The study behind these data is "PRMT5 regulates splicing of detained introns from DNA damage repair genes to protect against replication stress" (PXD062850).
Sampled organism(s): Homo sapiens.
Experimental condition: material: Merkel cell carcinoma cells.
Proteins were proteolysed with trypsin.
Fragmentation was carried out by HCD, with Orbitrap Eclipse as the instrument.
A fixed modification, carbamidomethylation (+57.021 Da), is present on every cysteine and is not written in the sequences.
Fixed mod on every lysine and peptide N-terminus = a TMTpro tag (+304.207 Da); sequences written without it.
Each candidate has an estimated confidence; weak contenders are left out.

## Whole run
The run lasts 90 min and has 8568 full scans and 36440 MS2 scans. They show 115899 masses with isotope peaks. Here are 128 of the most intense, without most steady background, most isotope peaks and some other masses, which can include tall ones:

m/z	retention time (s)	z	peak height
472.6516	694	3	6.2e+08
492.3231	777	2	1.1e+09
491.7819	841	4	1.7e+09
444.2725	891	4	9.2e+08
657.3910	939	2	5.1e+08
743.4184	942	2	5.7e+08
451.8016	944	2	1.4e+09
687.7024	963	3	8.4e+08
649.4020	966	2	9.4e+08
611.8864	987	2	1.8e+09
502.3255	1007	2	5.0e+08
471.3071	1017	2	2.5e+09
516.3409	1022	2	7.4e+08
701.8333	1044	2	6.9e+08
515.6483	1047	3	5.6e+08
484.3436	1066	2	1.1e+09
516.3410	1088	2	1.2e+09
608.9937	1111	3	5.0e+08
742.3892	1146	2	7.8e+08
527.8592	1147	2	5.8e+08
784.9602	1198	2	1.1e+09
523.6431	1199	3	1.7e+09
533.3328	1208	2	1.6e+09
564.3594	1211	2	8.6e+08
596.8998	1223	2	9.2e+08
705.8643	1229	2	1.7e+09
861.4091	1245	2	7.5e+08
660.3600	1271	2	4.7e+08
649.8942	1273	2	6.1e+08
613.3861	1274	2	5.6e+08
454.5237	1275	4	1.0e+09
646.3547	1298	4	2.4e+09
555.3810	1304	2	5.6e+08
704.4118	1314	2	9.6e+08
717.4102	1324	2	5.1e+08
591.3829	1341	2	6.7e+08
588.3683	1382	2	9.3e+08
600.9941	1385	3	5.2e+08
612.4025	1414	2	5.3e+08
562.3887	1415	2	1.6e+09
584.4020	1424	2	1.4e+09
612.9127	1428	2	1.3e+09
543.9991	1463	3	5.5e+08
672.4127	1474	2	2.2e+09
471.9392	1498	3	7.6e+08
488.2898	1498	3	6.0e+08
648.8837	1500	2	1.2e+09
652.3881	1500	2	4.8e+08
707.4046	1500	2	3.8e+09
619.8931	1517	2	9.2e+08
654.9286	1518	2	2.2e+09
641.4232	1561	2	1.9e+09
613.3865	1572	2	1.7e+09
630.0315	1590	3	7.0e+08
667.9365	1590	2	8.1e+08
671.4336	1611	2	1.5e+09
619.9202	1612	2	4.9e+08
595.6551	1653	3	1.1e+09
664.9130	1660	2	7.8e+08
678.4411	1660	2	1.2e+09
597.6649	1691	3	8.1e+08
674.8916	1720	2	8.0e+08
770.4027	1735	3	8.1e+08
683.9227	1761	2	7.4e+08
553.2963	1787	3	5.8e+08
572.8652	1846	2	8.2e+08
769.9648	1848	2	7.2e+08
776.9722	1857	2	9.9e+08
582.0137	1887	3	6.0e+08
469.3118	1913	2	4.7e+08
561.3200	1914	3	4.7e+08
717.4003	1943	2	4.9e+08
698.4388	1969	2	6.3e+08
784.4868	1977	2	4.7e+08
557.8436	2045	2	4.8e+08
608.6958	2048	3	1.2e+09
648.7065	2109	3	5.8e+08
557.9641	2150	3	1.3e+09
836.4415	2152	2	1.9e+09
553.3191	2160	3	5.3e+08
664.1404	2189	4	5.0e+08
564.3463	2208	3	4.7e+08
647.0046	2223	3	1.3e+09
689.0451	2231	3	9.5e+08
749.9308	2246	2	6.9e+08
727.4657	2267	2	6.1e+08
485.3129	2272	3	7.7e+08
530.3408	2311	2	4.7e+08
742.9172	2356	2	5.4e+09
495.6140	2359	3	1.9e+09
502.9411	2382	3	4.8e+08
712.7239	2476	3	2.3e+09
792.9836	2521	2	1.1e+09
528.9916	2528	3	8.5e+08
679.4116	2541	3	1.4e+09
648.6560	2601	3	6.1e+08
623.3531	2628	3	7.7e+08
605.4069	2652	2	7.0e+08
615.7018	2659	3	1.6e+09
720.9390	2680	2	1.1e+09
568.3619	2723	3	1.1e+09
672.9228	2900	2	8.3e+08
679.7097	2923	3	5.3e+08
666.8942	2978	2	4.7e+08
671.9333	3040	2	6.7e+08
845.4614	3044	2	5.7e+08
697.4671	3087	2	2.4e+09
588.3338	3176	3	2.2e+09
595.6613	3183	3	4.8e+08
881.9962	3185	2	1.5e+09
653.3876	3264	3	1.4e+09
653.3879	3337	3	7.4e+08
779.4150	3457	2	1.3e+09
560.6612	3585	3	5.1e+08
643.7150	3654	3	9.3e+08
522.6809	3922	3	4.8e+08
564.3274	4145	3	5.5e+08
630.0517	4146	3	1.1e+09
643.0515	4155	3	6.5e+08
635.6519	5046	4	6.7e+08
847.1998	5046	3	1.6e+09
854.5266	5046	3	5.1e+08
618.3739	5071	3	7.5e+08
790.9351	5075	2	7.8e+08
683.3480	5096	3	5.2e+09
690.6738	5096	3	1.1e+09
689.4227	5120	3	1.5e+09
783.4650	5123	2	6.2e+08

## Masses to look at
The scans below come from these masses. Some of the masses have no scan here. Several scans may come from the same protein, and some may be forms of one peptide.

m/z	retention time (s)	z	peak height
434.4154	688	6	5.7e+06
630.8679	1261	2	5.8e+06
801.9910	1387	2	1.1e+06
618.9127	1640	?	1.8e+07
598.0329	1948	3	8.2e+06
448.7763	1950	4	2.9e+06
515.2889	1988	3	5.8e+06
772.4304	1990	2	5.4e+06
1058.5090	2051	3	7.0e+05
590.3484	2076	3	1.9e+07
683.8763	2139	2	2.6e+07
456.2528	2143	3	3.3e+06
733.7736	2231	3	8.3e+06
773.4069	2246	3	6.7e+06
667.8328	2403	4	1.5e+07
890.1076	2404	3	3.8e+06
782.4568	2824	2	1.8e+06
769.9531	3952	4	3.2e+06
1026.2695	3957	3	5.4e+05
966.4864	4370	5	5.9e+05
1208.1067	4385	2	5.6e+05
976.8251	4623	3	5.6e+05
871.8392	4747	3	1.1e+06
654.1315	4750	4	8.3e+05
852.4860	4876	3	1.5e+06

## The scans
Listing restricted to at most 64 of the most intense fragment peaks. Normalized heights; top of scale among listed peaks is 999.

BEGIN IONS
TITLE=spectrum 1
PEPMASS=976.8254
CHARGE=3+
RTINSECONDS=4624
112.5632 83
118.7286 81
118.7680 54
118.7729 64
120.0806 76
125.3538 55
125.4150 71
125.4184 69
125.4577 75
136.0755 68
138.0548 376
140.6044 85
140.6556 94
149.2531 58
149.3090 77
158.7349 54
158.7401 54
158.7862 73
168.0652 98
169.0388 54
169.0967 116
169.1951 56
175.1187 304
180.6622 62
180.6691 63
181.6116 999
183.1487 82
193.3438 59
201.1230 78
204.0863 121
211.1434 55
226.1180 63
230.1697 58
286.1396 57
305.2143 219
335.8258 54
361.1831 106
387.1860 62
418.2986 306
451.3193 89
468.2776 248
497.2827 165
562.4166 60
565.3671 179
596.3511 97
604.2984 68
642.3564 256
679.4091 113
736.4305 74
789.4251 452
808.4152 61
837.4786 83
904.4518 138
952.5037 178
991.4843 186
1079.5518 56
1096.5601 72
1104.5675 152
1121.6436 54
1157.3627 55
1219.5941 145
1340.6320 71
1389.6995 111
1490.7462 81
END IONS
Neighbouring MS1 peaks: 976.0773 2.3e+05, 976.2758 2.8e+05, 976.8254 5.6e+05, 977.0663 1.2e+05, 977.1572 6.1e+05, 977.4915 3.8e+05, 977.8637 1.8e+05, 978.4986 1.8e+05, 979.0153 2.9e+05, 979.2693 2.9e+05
First choice: IFNGTDGSENVTGLDLSDFPALADR
Confidence: confident
From: CCR4-NOT transcription complex subunit 2 (CNOT2, Q9NZN8)
Assigned peaks: imm. F at 120.08, y1 at 175.12, GLD internal at 286.14, cleaved tag at 305.21, y3 at 361.18, TGLD internal at 387.19, b1 at 418.30, b2 at 565.37, y6 at 642.36, b3 at 679.41, b4 at 736.43, y7 at 789.43, b5 at 837.48, y8 at 904.45, b6 at 952.50, y9 at 991.48, b8 at 1096.56, y10 at 1104.57, y11 at 1219.59, y13 at 1389.70, y14 at 1490.75

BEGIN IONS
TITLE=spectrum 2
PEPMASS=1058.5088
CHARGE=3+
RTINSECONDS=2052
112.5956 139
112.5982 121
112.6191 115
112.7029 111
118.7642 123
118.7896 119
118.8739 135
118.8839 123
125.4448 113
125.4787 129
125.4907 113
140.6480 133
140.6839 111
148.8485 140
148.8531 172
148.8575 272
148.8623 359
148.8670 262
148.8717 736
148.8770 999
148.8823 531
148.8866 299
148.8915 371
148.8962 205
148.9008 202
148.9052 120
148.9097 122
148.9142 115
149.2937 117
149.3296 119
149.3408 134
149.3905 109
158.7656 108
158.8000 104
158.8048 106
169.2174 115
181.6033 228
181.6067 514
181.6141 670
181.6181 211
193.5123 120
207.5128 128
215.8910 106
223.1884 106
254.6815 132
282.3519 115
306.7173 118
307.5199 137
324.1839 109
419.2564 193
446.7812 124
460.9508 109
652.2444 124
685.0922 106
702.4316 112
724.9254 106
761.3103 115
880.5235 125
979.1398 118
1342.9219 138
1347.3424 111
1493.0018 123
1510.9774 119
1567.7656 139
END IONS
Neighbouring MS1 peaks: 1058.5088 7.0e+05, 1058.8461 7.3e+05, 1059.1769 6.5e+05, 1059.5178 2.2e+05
First choice: unknown

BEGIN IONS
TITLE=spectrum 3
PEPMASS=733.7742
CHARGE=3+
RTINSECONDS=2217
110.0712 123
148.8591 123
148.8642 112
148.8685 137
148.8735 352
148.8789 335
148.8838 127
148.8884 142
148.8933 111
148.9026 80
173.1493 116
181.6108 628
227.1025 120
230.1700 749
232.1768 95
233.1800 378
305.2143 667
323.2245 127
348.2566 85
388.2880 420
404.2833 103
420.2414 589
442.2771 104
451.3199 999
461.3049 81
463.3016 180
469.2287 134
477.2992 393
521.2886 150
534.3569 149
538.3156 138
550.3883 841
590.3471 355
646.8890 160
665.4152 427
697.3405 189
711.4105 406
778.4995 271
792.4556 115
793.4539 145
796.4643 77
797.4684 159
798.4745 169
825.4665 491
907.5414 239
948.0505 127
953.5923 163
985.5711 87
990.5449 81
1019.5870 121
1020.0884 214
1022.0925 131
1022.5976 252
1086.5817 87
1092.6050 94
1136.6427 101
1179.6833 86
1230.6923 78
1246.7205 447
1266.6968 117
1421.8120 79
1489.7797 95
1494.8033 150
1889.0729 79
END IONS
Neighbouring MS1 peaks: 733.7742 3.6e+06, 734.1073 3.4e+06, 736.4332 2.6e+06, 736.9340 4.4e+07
First choice: DTKPELEIDVK
Confidence: confident
From: Nibrin (NBN, O60934)
Assigned peaks: PE internal at 227.10, cleaved tag at 305.21, b1 at 420.24, y1 at 451.32, PELE internal at 469.23, b3++ at 477.30, b2 at 521.29, TK internal at 534.36, y2 at 550.39, b5++ at 590.35, b6++ at 646.89, y3 at 665.42, PELEID internal at 697.34, b7++ at 711.41, y4 at 778.50, b9++ at 825.47, y5 at 907.54, b3 at 953.59, b5 at 1179.68, y8 at 1246.72, b7 at 1421.81

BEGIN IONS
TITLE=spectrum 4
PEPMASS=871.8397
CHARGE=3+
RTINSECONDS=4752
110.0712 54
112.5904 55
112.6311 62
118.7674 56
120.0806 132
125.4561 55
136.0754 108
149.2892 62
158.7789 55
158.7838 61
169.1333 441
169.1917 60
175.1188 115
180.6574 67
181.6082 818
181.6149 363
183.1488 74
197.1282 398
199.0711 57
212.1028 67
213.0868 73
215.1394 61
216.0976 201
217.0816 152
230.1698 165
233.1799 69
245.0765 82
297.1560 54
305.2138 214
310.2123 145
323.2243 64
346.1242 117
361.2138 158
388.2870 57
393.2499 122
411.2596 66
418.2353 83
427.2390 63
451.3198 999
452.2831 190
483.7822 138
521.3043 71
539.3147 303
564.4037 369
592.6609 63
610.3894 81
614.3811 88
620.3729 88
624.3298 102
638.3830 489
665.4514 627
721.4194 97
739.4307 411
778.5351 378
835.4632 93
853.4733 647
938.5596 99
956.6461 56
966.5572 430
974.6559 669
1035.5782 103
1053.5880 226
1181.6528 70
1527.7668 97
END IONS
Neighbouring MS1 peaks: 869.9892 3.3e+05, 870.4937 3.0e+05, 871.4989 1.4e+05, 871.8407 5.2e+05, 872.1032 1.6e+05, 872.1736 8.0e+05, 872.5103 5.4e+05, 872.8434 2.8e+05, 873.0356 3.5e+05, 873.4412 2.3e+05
First choice: FSVTNLSQTDEIPVLTLK
Confidence: confident
From: Nibrin (NBN, O60934)
Assigned peaks: imm. F at 120.08, PV-CO internal at 169.13, PV internal at 197.13, TD-H2O internal at 199.07, LT internal at 215.14, TN internal at 216.10, TD internal at 217.08, DE internal at 245.08, cleaved tag at 305.21, IPV internal at 310.21, TDE internal at 346.12, PVLT internal at 411.26, y1 at 451.32, b1 at 452.28, b2-H2O at 521.30, b2 at 539.31, y2 at 564.40, a3 at 610.39, b3-H2O at 620.37, b3 at 638.38, y3 at 665.45, b4-H2O at 721.42, b4 at 739.43, y4 at 778.54, b5-H2O at 835.46, b5 at 853.47, a6 at 938.56, y6-H2O at 956.65, b6 at 966.56, y6 at 974.66, b7-H2O at 1035.58, b7 at 1053.59, b8 at 1181.65

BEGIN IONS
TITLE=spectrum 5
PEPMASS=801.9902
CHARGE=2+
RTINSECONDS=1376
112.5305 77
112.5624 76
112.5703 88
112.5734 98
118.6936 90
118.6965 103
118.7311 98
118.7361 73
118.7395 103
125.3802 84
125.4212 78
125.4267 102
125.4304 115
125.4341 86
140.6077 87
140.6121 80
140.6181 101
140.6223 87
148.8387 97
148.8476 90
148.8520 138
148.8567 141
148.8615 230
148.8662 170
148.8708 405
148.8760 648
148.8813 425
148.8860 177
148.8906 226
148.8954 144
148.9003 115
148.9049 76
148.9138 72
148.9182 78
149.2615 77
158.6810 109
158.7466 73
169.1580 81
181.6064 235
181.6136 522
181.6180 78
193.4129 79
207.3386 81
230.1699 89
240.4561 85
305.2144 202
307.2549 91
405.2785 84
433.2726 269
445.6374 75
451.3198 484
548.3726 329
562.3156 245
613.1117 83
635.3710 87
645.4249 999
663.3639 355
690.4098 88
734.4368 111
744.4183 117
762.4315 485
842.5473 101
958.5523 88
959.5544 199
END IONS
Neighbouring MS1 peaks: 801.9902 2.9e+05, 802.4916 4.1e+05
First choice: QETVPVPPK
Confidence: probable
From: Methionyl-tRNA formyltransferase, mitochondrial (MTFMT, Q96DP5)
Assigned peaks: cleaved tag at 305.21, a1 at 405.28, b1 at 433.27, y1 at 451.32, y2 at 548.37, b2 at 562.32, a3 at 635.37, y3 at 645.42, b3 at 663.36, a4 at 734.44, b4-H2O at 744.42, b4 at 762.43, b6 at 958.55

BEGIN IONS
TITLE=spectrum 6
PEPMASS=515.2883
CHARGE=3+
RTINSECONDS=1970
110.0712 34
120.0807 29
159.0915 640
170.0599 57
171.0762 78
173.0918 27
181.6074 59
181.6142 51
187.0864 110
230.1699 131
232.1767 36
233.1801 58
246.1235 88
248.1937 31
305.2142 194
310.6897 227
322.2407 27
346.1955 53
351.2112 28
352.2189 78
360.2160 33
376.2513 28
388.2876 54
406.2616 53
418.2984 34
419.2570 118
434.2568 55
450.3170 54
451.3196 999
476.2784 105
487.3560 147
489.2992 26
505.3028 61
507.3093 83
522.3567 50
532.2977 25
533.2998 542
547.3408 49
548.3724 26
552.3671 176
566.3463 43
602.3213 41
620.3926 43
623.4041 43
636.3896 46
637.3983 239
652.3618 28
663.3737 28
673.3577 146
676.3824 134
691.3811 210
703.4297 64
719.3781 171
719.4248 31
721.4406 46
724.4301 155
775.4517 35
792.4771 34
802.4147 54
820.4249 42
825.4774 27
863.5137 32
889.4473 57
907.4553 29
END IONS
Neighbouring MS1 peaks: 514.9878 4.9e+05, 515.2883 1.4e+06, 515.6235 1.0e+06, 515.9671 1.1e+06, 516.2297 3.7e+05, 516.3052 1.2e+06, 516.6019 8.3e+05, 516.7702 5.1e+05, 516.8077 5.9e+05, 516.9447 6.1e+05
First choice: NGGWTSWK
Confidence: confident
From: Glyoxylate reductase/hydroxypyruvate reductase (GRHPR, Q9UBQ7)
Assigned peaks: imm. W at 159.09, cleaved tag at 305.21, y2-NH3++ at 310.69, b1 at 419.26, y1 at 451.32, b2 at 476.28, a3 at 505.30, b3 at 533.30, y2 at 637.40, a4 at 691.38, b4 at 719.38, y3 at 724.43, b5-H2O at 802.41, b5 at 820.42, y4 at 825.48, b6-H2O at 889.45, b6 at 907.46

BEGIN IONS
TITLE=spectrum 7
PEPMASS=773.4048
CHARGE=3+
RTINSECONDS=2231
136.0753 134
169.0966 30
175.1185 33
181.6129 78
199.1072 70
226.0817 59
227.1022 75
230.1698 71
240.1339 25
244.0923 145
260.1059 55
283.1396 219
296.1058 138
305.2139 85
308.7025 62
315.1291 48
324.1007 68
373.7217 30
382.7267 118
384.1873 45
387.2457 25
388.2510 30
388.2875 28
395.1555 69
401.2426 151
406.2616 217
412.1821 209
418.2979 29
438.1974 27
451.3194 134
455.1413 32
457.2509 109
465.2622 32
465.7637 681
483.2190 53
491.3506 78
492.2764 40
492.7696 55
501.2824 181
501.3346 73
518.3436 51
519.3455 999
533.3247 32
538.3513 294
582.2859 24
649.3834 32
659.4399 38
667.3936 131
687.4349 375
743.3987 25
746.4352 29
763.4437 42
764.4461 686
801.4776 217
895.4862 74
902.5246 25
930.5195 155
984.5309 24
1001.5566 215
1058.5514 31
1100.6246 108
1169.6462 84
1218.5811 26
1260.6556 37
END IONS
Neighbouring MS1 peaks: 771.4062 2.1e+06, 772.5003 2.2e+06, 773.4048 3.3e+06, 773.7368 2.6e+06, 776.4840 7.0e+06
First choice: TIPANEAVCYMPESK
Confidence: confident
From: Isoleucine--tRNA ligase, mitochondrial (IARS2, Q9NSE4)
Assigned peaks: imm. Y at 136.08, PA internal at 169.10, PE-CO internal at 199.11, NE-H2O internal at 226.08, PE internal at 227.10, NE internal at 244.09, VC internal at 260.11, PAN internal at 283.14, CY-CO internal at 296.11, cleaved tag at 305.21, ANE internal at 315.13, CY internal at 324.10, y4-H2O++ at 373.72, y4++ at 382.73, b1 at 406.26, PANE internal at 412.18, y1 at 451.32, CYM internal at 455.14, PANEA internal at 483.22, a2 at 491.35, b2-H2O at 501.33, b2 at 519.35, y2 at 538.35, PANEAV internal at 582.29, y3-H2O at 649.38, a4 at 659.44, y3 at 667.39, b4 at 687.43, y4-H2O at 746.44, y4 at 764.45, b5 at 801.48, y5 at 895.49, a6 at 902.52, b6 at 930.52, b7-NH3 at 984.53, b7 at 1001.56, y6 at 1058.55, b8 at 1100.62, y7 at 1218.58, b9 at 1260.66

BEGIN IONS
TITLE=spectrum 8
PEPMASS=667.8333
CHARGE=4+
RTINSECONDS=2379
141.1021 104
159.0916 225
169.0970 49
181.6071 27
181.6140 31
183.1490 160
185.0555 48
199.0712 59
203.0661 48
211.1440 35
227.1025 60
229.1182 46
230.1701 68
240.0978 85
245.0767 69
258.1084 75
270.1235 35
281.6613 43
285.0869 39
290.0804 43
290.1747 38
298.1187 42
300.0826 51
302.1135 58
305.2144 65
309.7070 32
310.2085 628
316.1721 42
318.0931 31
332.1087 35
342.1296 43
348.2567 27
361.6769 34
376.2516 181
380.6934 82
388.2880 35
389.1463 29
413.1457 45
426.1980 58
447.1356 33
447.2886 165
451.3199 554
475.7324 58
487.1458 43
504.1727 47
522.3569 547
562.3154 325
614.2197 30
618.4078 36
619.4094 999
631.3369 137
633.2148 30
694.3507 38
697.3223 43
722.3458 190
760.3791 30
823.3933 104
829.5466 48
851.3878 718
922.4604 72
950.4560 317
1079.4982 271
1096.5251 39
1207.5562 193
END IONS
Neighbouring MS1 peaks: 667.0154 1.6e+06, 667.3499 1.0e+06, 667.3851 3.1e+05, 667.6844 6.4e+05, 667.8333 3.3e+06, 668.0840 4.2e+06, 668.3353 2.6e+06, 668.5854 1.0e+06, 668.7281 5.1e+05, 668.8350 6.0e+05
First choice: AADCEVEQWDSDEPIPAK
Confidence: confident
From: Glyoxylate reductase/hydroxypyruvate reductase (GRHPR, Q9UBQ7)
Assigned peaks: PA-CO internal at 141.10, imm. W at 159.09, PA internal at 169.10, PI-CO internal at 183.15, DS-H2O internal at 185.06, DS internal at 203.07, PI internal at 211.14, EP internal at 227.10, EV internal at 229.12, EQ-H2O internal at 240.10, DE internal at 245.08, EQ internal at 258.11, CE internal at 290.08, DSD-H2O internal at 300.08, WD internal at 302.11, cleaved tag at 305.21, y3++ at 310.21, DSD internal at 318.09, SDE internal at 332.11, DEP internal at 342.13, a1 at 348.26, b1 at 376.25, CEV internal at 389.15, DSDE internal at 447.14, b2 at 447.29, y1 at 451.32, DCEV internal at 504.17, y2 at 522.36, b3 at 562.32, y3 at 619.41, a4 at 694.35, b4 at 722.35, a5 at 823.39, y5 at 829.55, b5 at 851.39, a6 at 922.46, b6 at 950.46, b7 at 1079.50, b8 at 1207.56

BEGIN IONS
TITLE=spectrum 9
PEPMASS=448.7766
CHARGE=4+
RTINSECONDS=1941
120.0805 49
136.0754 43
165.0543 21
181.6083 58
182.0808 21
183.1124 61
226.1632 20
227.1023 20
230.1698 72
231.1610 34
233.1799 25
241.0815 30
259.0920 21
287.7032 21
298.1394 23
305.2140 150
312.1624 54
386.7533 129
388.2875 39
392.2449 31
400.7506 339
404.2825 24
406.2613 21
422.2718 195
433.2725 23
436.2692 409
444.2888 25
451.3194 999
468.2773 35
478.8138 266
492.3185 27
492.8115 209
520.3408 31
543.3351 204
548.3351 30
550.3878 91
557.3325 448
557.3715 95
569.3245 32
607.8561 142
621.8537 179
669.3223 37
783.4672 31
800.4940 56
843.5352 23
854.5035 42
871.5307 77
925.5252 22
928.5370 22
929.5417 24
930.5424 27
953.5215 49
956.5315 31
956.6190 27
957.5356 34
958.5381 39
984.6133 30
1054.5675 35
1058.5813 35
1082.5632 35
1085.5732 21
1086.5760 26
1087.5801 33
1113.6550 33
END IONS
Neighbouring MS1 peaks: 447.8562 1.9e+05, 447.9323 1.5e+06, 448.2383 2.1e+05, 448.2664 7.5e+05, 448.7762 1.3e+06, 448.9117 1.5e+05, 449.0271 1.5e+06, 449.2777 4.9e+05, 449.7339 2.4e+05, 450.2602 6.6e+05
First choice: RLPEAIEEVK
Confidence: confident
From: Glyoxylate reductase/hydroxypyruvate reductase (GRHPR, Q9UBQ7)
Assigned peaks: y1++ at 226.16, PE internal at 227.10, b1++ at 231.16, EE-H2O internal at 241.08, EE internal at 259.09, b2++ at 287.70, PEA internal at 298.14, cleaved tag at 305.21, b4++ at 400.75, b5++ at 436.27, y1 at 451.32, b6++ at 492.81, y2 at 550.39, b7++ at 557.33, b2-NH3 at 557.37, b8++ at 621.85, b4-NH3 at 783.47, b4 at 800.49, a5 at 843.54, b5-NH3 at 854.50, b5 at 871.53, a6 at 956.62, b6 at 984.61, b7 at 1113.66

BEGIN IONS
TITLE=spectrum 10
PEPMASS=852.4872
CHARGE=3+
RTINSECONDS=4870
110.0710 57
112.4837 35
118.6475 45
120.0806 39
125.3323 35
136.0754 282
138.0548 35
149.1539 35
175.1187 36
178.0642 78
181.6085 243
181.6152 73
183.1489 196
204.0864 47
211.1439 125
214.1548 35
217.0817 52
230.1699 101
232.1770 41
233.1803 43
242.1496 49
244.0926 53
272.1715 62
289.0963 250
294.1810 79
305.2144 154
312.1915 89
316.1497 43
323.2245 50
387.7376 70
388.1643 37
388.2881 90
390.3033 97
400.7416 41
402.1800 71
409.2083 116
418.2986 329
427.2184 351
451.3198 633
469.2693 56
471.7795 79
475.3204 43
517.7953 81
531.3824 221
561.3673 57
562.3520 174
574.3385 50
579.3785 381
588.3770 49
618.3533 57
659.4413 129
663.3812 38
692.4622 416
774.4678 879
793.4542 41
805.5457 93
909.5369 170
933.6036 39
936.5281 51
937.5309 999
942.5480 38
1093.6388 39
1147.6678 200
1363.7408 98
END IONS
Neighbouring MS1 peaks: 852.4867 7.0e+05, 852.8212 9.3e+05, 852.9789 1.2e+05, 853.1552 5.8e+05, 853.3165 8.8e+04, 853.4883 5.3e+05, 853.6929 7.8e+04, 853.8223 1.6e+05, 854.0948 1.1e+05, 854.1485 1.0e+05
First choice: LLQDYPITDVCQILQK
Confidence: confident
From: TBC1 domain family member 13 (TBC1D13, Q9NVG8)
Assigned peaks: imm. Y at 136.08, PI-CO internal at 183.15, PI internal at 211.14, LQ-CO internal at 214.15, TD internal at 217.08, LQ internal at 242.15, QD internal at 244.09, CQ internal at 289.10, PIT-H2O internal at 294.18, cleaved tag at 305.21, PIT internal at 312.19, TDV internal at 316.15, VCQ internal at 388.16, a1 at 390.30, CQI internal at 402.18, b1 at 418.30, PITD internal at 427.22, y1 at 451.32, b2 at 531.38, y2-H2O at 561.37, y2-NH3 at 562.35, y2 at 579.38, b3 at 659.44, y3 at 692.46, b4 at 774.47, y4 at 805.55, a5 at 909.54, y5 at 933.60, b5 at 937.53, y6 at 1093.64, b7 at 1147.67, b9 at 1363.74

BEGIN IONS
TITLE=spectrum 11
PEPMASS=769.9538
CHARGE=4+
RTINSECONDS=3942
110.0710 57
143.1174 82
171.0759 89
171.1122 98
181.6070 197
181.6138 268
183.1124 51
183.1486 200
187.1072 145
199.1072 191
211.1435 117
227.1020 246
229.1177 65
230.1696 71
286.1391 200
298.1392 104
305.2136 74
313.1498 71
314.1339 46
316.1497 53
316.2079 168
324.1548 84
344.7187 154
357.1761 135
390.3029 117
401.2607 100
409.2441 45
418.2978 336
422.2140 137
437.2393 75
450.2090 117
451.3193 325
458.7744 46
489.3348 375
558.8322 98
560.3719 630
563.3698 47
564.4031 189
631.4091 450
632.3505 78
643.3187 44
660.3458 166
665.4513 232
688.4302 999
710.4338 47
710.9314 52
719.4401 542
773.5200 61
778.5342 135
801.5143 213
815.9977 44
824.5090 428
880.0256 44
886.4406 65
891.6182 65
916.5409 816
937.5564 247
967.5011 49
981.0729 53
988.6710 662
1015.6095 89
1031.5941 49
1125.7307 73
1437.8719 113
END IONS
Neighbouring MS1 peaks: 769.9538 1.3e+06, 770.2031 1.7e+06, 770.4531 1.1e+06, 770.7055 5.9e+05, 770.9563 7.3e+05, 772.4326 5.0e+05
First choice: IAAAGLDVTSPEPLPTNHPLLTLK
Confidence: confident
From: Glyoxylate reductase/hydroxypyruvate reductase (GRHPR, Q9UBQ7)
Assigned peaks: imm. H at 110.07, GL-CO internal at 143.12, GL internal at 171.11, PL-CO internal at 183.15, PT internal at 199.11, PL internal at 211.14, PE internal at 227.10, LD internal at 229.12, GLD internal at 286.14, DVT-H2O internal at 298.14, cleaved tag at 305.21, PTN internal at 313.15, SPE internal at 314.13, DVT internal at 316.15, PEP internal at 324.15, AGLD internal at 357.18, a1 at 390.30, PLPT internal at 409.24, b1 at 418.30, PEPL internal at 437.24, PTNH internal at 450.21, y1 at 451.32, b2 at 489.33, b3 at 560.37, y7++ at 563.37, y2 at 564.40, b4 at 631.41, PLPTNH internal at 660.35, y3 at 665.45, b5 at 688.43, y10-H2O++ at 710.43, y10-NH3++ at 710.93, y10++ at 719.44, a6 at 773.52, y4 at 778.53, b6 at 801.51, y12-NH3++ at 816.00, y12++ at 824.51, y13-H2O++ at 880.03, y5 at 891.62, b7 at 916.54, y14++ at 937.56, y15++ at 981.07, y6 at 988.67, b8 at 1015.61, y16++ at 1031.59, y7 at 1125.73, y10 at 1437.87

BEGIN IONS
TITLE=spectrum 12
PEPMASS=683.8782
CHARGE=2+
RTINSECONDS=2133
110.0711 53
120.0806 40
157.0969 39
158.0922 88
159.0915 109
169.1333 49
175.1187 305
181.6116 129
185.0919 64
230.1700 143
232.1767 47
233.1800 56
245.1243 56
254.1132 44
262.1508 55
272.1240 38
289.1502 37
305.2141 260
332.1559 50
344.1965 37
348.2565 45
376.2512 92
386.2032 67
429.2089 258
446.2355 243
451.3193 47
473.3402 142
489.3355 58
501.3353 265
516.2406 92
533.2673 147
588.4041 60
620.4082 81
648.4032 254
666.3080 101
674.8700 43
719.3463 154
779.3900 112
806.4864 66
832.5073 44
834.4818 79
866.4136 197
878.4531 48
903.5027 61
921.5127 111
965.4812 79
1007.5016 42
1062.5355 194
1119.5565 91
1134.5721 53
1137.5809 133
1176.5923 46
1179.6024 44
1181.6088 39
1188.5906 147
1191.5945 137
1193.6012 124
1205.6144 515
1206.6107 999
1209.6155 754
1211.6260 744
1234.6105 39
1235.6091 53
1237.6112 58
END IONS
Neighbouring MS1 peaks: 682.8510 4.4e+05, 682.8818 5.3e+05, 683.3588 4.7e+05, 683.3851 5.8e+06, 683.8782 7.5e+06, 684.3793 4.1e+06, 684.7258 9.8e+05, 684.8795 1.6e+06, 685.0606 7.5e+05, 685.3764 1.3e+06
First choice: PVFWSPSSR
Confidence: confident
From: Isoleucine--tRNA ligase, mitochondrial (IARS2, Q9NSE4)
Assigned peaks: imm. F at 120.08, y1-NH3 at 158.09, imm. W at 159.09, y1 at 175.12, y2-NH3 at 245.12, SPS-H2O internal at 254.11, y2 at 262.15, SPS internal at 272.12, cleaved tag at 305.21, y3-NH3 at 332.16, y4-NH3 at 429.21, y4 at 446.24, a2 at 473.34, b2 at 501.34, y5-NH3 at 516.24, y5 at 533.27, a3 at 620.41, b3 at 648.40, prec-H2O++ at 674.87, y6 at 719.35, a4 at 806.49, b4 at 834.48, y7 at 866.41, b5-H2O at 903.50, b5 at 921.51, y8 at 965.48

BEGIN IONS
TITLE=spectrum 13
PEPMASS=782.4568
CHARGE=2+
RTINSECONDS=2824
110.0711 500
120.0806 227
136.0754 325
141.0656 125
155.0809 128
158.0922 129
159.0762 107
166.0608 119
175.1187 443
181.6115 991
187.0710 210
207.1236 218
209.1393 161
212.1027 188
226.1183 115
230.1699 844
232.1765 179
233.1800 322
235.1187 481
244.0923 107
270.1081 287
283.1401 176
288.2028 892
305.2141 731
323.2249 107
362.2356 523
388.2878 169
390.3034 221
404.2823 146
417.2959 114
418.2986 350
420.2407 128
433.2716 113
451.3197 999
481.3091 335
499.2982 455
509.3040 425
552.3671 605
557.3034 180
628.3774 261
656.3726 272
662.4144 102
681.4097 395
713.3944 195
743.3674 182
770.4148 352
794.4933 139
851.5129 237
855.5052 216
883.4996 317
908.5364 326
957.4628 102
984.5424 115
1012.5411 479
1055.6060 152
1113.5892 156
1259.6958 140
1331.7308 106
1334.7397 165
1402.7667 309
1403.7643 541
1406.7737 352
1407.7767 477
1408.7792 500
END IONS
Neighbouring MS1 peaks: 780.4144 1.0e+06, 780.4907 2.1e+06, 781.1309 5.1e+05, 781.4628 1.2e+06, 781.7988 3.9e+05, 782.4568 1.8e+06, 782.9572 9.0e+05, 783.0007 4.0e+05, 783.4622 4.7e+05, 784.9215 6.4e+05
First choice: GFFGGLETK
Confidence: confident
From: Uncharacterized protein KIAA0513 (KIAA0513, O60268)
Assigned peaks: imm. F at 120.08, cleaved tag at 305.21, b1 at 362.24, y1 at 451.32, a2 at 481.31, b2 at 509.30, y2 at 552.37, a3 at 628.38, b3 at 656.37, y3 at 681.41, b4 at 713.39, b5 at 770.41, y4 at 794.49, y5 at 851.51, a6 at 855.51, b6 at 883.50, y6 at 908.54, a7 at 984.54, b7 at 1012.54, y7 at 1055.61, b8 at 1113.59

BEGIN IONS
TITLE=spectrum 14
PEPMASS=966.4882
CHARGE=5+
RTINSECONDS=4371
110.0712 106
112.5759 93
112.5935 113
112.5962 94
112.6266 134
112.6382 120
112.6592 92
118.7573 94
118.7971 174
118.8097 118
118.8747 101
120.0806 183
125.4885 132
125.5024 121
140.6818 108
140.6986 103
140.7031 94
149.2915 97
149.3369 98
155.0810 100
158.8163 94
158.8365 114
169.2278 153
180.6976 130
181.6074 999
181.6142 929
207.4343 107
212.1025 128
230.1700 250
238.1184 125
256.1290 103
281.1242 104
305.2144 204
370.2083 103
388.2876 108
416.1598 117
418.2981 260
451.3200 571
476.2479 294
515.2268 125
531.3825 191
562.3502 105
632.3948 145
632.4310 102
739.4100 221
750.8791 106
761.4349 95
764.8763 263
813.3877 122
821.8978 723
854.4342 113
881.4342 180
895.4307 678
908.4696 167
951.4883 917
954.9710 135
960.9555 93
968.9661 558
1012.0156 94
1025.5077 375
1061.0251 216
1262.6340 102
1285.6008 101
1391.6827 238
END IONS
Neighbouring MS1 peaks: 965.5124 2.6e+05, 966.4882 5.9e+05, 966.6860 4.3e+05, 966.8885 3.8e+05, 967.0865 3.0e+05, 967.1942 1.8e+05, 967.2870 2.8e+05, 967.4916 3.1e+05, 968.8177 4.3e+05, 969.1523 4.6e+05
First choice: LITEENEEEHNFFLAPGTCVVDTGITNSQTLIPDCQK
Confidence: probable
From: Nibrin (NBN, O60934)
Assigned peaks: imm. H at 110.07, imm. F at 120.08, PG internal at 155.08, PGT-H2O internal at 238.12, PGT internal at 256.13, cleaved tag at 305.21, y3++ at 370.21, PGTC internal at 416.16, b1 at 418.30, y1 at 451.32, y5++ at 476.25, PGTCV internal at 515.23, b2 at 531.38, y2-NH3 at 562.35, b3 at 632.43, y3 at 739.41, b10++ at 764.88, b11-NH3++ at 813.39, b11++ at 821.90, y4 at 854.43, b12++ at 895.43, y5 at 951.49, b13++ at 968.97, b14++ at 1025.51, b15++ at 1061.03, b8 at 1262.63, b9 at 1391.68

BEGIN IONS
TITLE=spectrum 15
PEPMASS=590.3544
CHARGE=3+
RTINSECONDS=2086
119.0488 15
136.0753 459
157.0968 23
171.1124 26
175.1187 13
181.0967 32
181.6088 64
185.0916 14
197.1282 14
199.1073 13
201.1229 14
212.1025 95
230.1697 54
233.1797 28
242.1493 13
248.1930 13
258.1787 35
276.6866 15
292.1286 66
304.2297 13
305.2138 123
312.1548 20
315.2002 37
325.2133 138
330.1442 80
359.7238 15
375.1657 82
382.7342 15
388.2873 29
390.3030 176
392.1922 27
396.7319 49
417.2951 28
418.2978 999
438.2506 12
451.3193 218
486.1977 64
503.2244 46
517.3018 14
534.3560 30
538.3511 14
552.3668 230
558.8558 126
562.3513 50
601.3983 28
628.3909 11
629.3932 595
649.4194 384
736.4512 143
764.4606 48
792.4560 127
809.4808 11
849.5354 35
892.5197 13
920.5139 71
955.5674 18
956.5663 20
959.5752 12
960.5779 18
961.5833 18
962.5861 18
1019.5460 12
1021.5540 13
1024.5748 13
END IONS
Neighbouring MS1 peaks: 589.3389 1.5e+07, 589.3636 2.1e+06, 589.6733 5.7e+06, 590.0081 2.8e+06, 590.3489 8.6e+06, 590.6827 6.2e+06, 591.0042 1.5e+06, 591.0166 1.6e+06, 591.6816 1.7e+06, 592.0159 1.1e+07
First choice: IPNYQLSPTK
Confidence: confident
From: Nibrin (NBN, O60934)
Assigned peaks: imm. Y at 136.08, SP-CO internal at 157.10, PT-CO internal at 171.11, PT-H2O internal at 181.10, SP internal at 185.09, PT internal at 199.11, LS internal at 201.12, PN internal at 212.10, QL internal at 242.15, y2++ at 276.69, YQ internal at 292.13, cleaved tag at 305.21, y3++ at 325.21, y4-H2O++ at 359.72, PNY internal at 375.17, a1 at 390.30, b1 at 418.30, y1 at 451.32, PNYQ internal at 503.22, y2-H2O at 534.36, y2 at 552.37, a3 at 601.40, b3 at 629.39, y3 at 649.42, y4 at 736.45, a4 at 764.46, b4 at 792.46, y5 at 849.54, a5 at 892.52, b5 at 920.51, y6-H2O at 959.58

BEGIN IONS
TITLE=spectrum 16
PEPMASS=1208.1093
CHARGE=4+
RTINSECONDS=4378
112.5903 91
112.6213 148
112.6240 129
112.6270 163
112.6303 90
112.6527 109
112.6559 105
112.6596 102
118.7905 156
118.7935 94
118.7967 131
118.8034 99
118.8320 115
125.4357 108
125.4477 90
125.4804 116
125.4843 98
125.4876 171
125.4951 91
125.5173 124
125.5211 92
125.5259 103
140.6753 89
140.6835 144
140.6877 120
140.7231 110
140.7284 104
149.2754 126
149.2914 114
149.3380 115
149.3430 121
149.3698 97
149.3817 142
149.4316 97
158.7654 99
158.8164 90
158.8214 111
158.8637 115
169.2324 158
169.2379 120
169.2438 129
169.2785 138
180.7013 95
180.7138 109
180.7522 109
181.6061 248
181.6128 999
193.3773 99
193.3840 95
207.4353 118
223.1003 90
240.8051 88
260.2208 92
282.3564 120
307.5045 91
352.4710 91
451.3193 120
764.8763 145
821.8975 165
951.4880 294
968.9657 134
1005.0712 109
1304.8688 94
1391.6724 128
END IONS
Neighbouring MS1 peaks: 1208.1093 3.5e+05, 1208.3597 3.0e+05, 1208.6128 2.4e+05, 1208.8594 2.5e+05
First choice: LITEENEEEHNFFLAPGTCVVDTGITNSQTLIPDCQK isolated at M+1
Confidence: possible
From: Nibrin (NBN, O60934), if the peptide is right
Assigned peaks: y1 at 451.32, b10++ at 764.88, b11++ at 821.90, y5 at 951.49, b13++ at 968.97

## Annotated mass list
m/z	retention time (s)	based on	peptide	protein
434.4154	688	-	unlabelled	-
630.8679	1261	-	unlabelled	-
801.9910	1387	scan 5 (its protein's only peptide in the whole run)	QETVPVPPK	MTFMT (rests on one peptide)
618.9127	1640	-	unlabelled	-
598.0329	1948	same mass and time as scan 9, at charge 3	RLPEAIEEVK	GRHPR
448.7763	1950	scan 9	RLPEAIEEVK	GRHPR
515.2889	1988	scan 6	NGGWTSWK	GRHPR
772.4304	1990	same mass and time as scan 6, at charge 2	NGGWTSWK	GRHPR
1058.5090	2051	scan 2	unlabelled	-
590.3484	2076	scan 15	IPNYQLSPTK	NBN
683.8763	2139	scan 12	PVFWSPSSR	IARS2
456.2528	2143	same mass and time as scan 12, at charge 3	PVFWSPSSR	IARS2
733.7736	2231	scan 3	DTKPELEIDVK	NBN
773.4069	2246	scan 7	TIPANEAVCYMPESK	IARS2
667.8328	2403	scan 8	AADCEVEQWDSDEPIPAK	GRHPR
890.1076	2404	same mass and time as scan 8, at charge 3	AADCEVEQWDSDEPIPAK	GRHPR
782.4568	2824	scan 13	GFFGGLETK	KIAA0513
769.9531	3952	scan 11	IAAAGLDVTSPEPLPTNHPLLTLK	GRHPR
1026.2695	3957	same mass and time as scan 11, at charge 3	IAAAGLDVTSPEPLPTNHPLLTLK	GRHPR
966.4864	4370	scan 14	LITEENEEEHNFFLAPGTCVVDTGITNSQTLIPDCQK	NBN
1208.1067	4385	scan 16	LITEENEEEHNFFLAPGTCVVDTGITNSQTLIPDCQK isolated at M+1 (uncertain)	NBN, if the peptide is right
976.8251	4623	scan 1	IFNGTDGSENVTGLDLSDFPALADR	CNOT2
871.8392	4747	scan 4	FSVTNLSQTDEIPVLTLK	NBN
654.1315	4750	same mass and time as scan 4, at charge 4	FSVTNLSQTDEIPVLTLK	NBN
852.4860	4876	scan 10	LLQDYPITDVCQILQK	TBC1D13

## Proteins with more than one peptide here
- Scans 3, 4, 14 and 15: 4 peptides of Nibrin (NBN, O60934). These scans cover residues 52-69, 251-287, 426-435 and 569-579 of its 754 residues. Scan 16 may belong here too.
- Scans 6, 8, 9 and 11: 4 peptides of Glyoxylate reductase/hydroxypyruvate reductase (GRHPR, Q9UBQ7). These scans cover residues 26-43, 125-142 and 263-286 of its 328 residues.
- Scans 7 and 12: 2 peptides of Isoleucine--tRNA ligase, mitochondrial (IARS2, Q9NSE4). These scans cover residues 242-250 and 303-317 of its 1012 residues.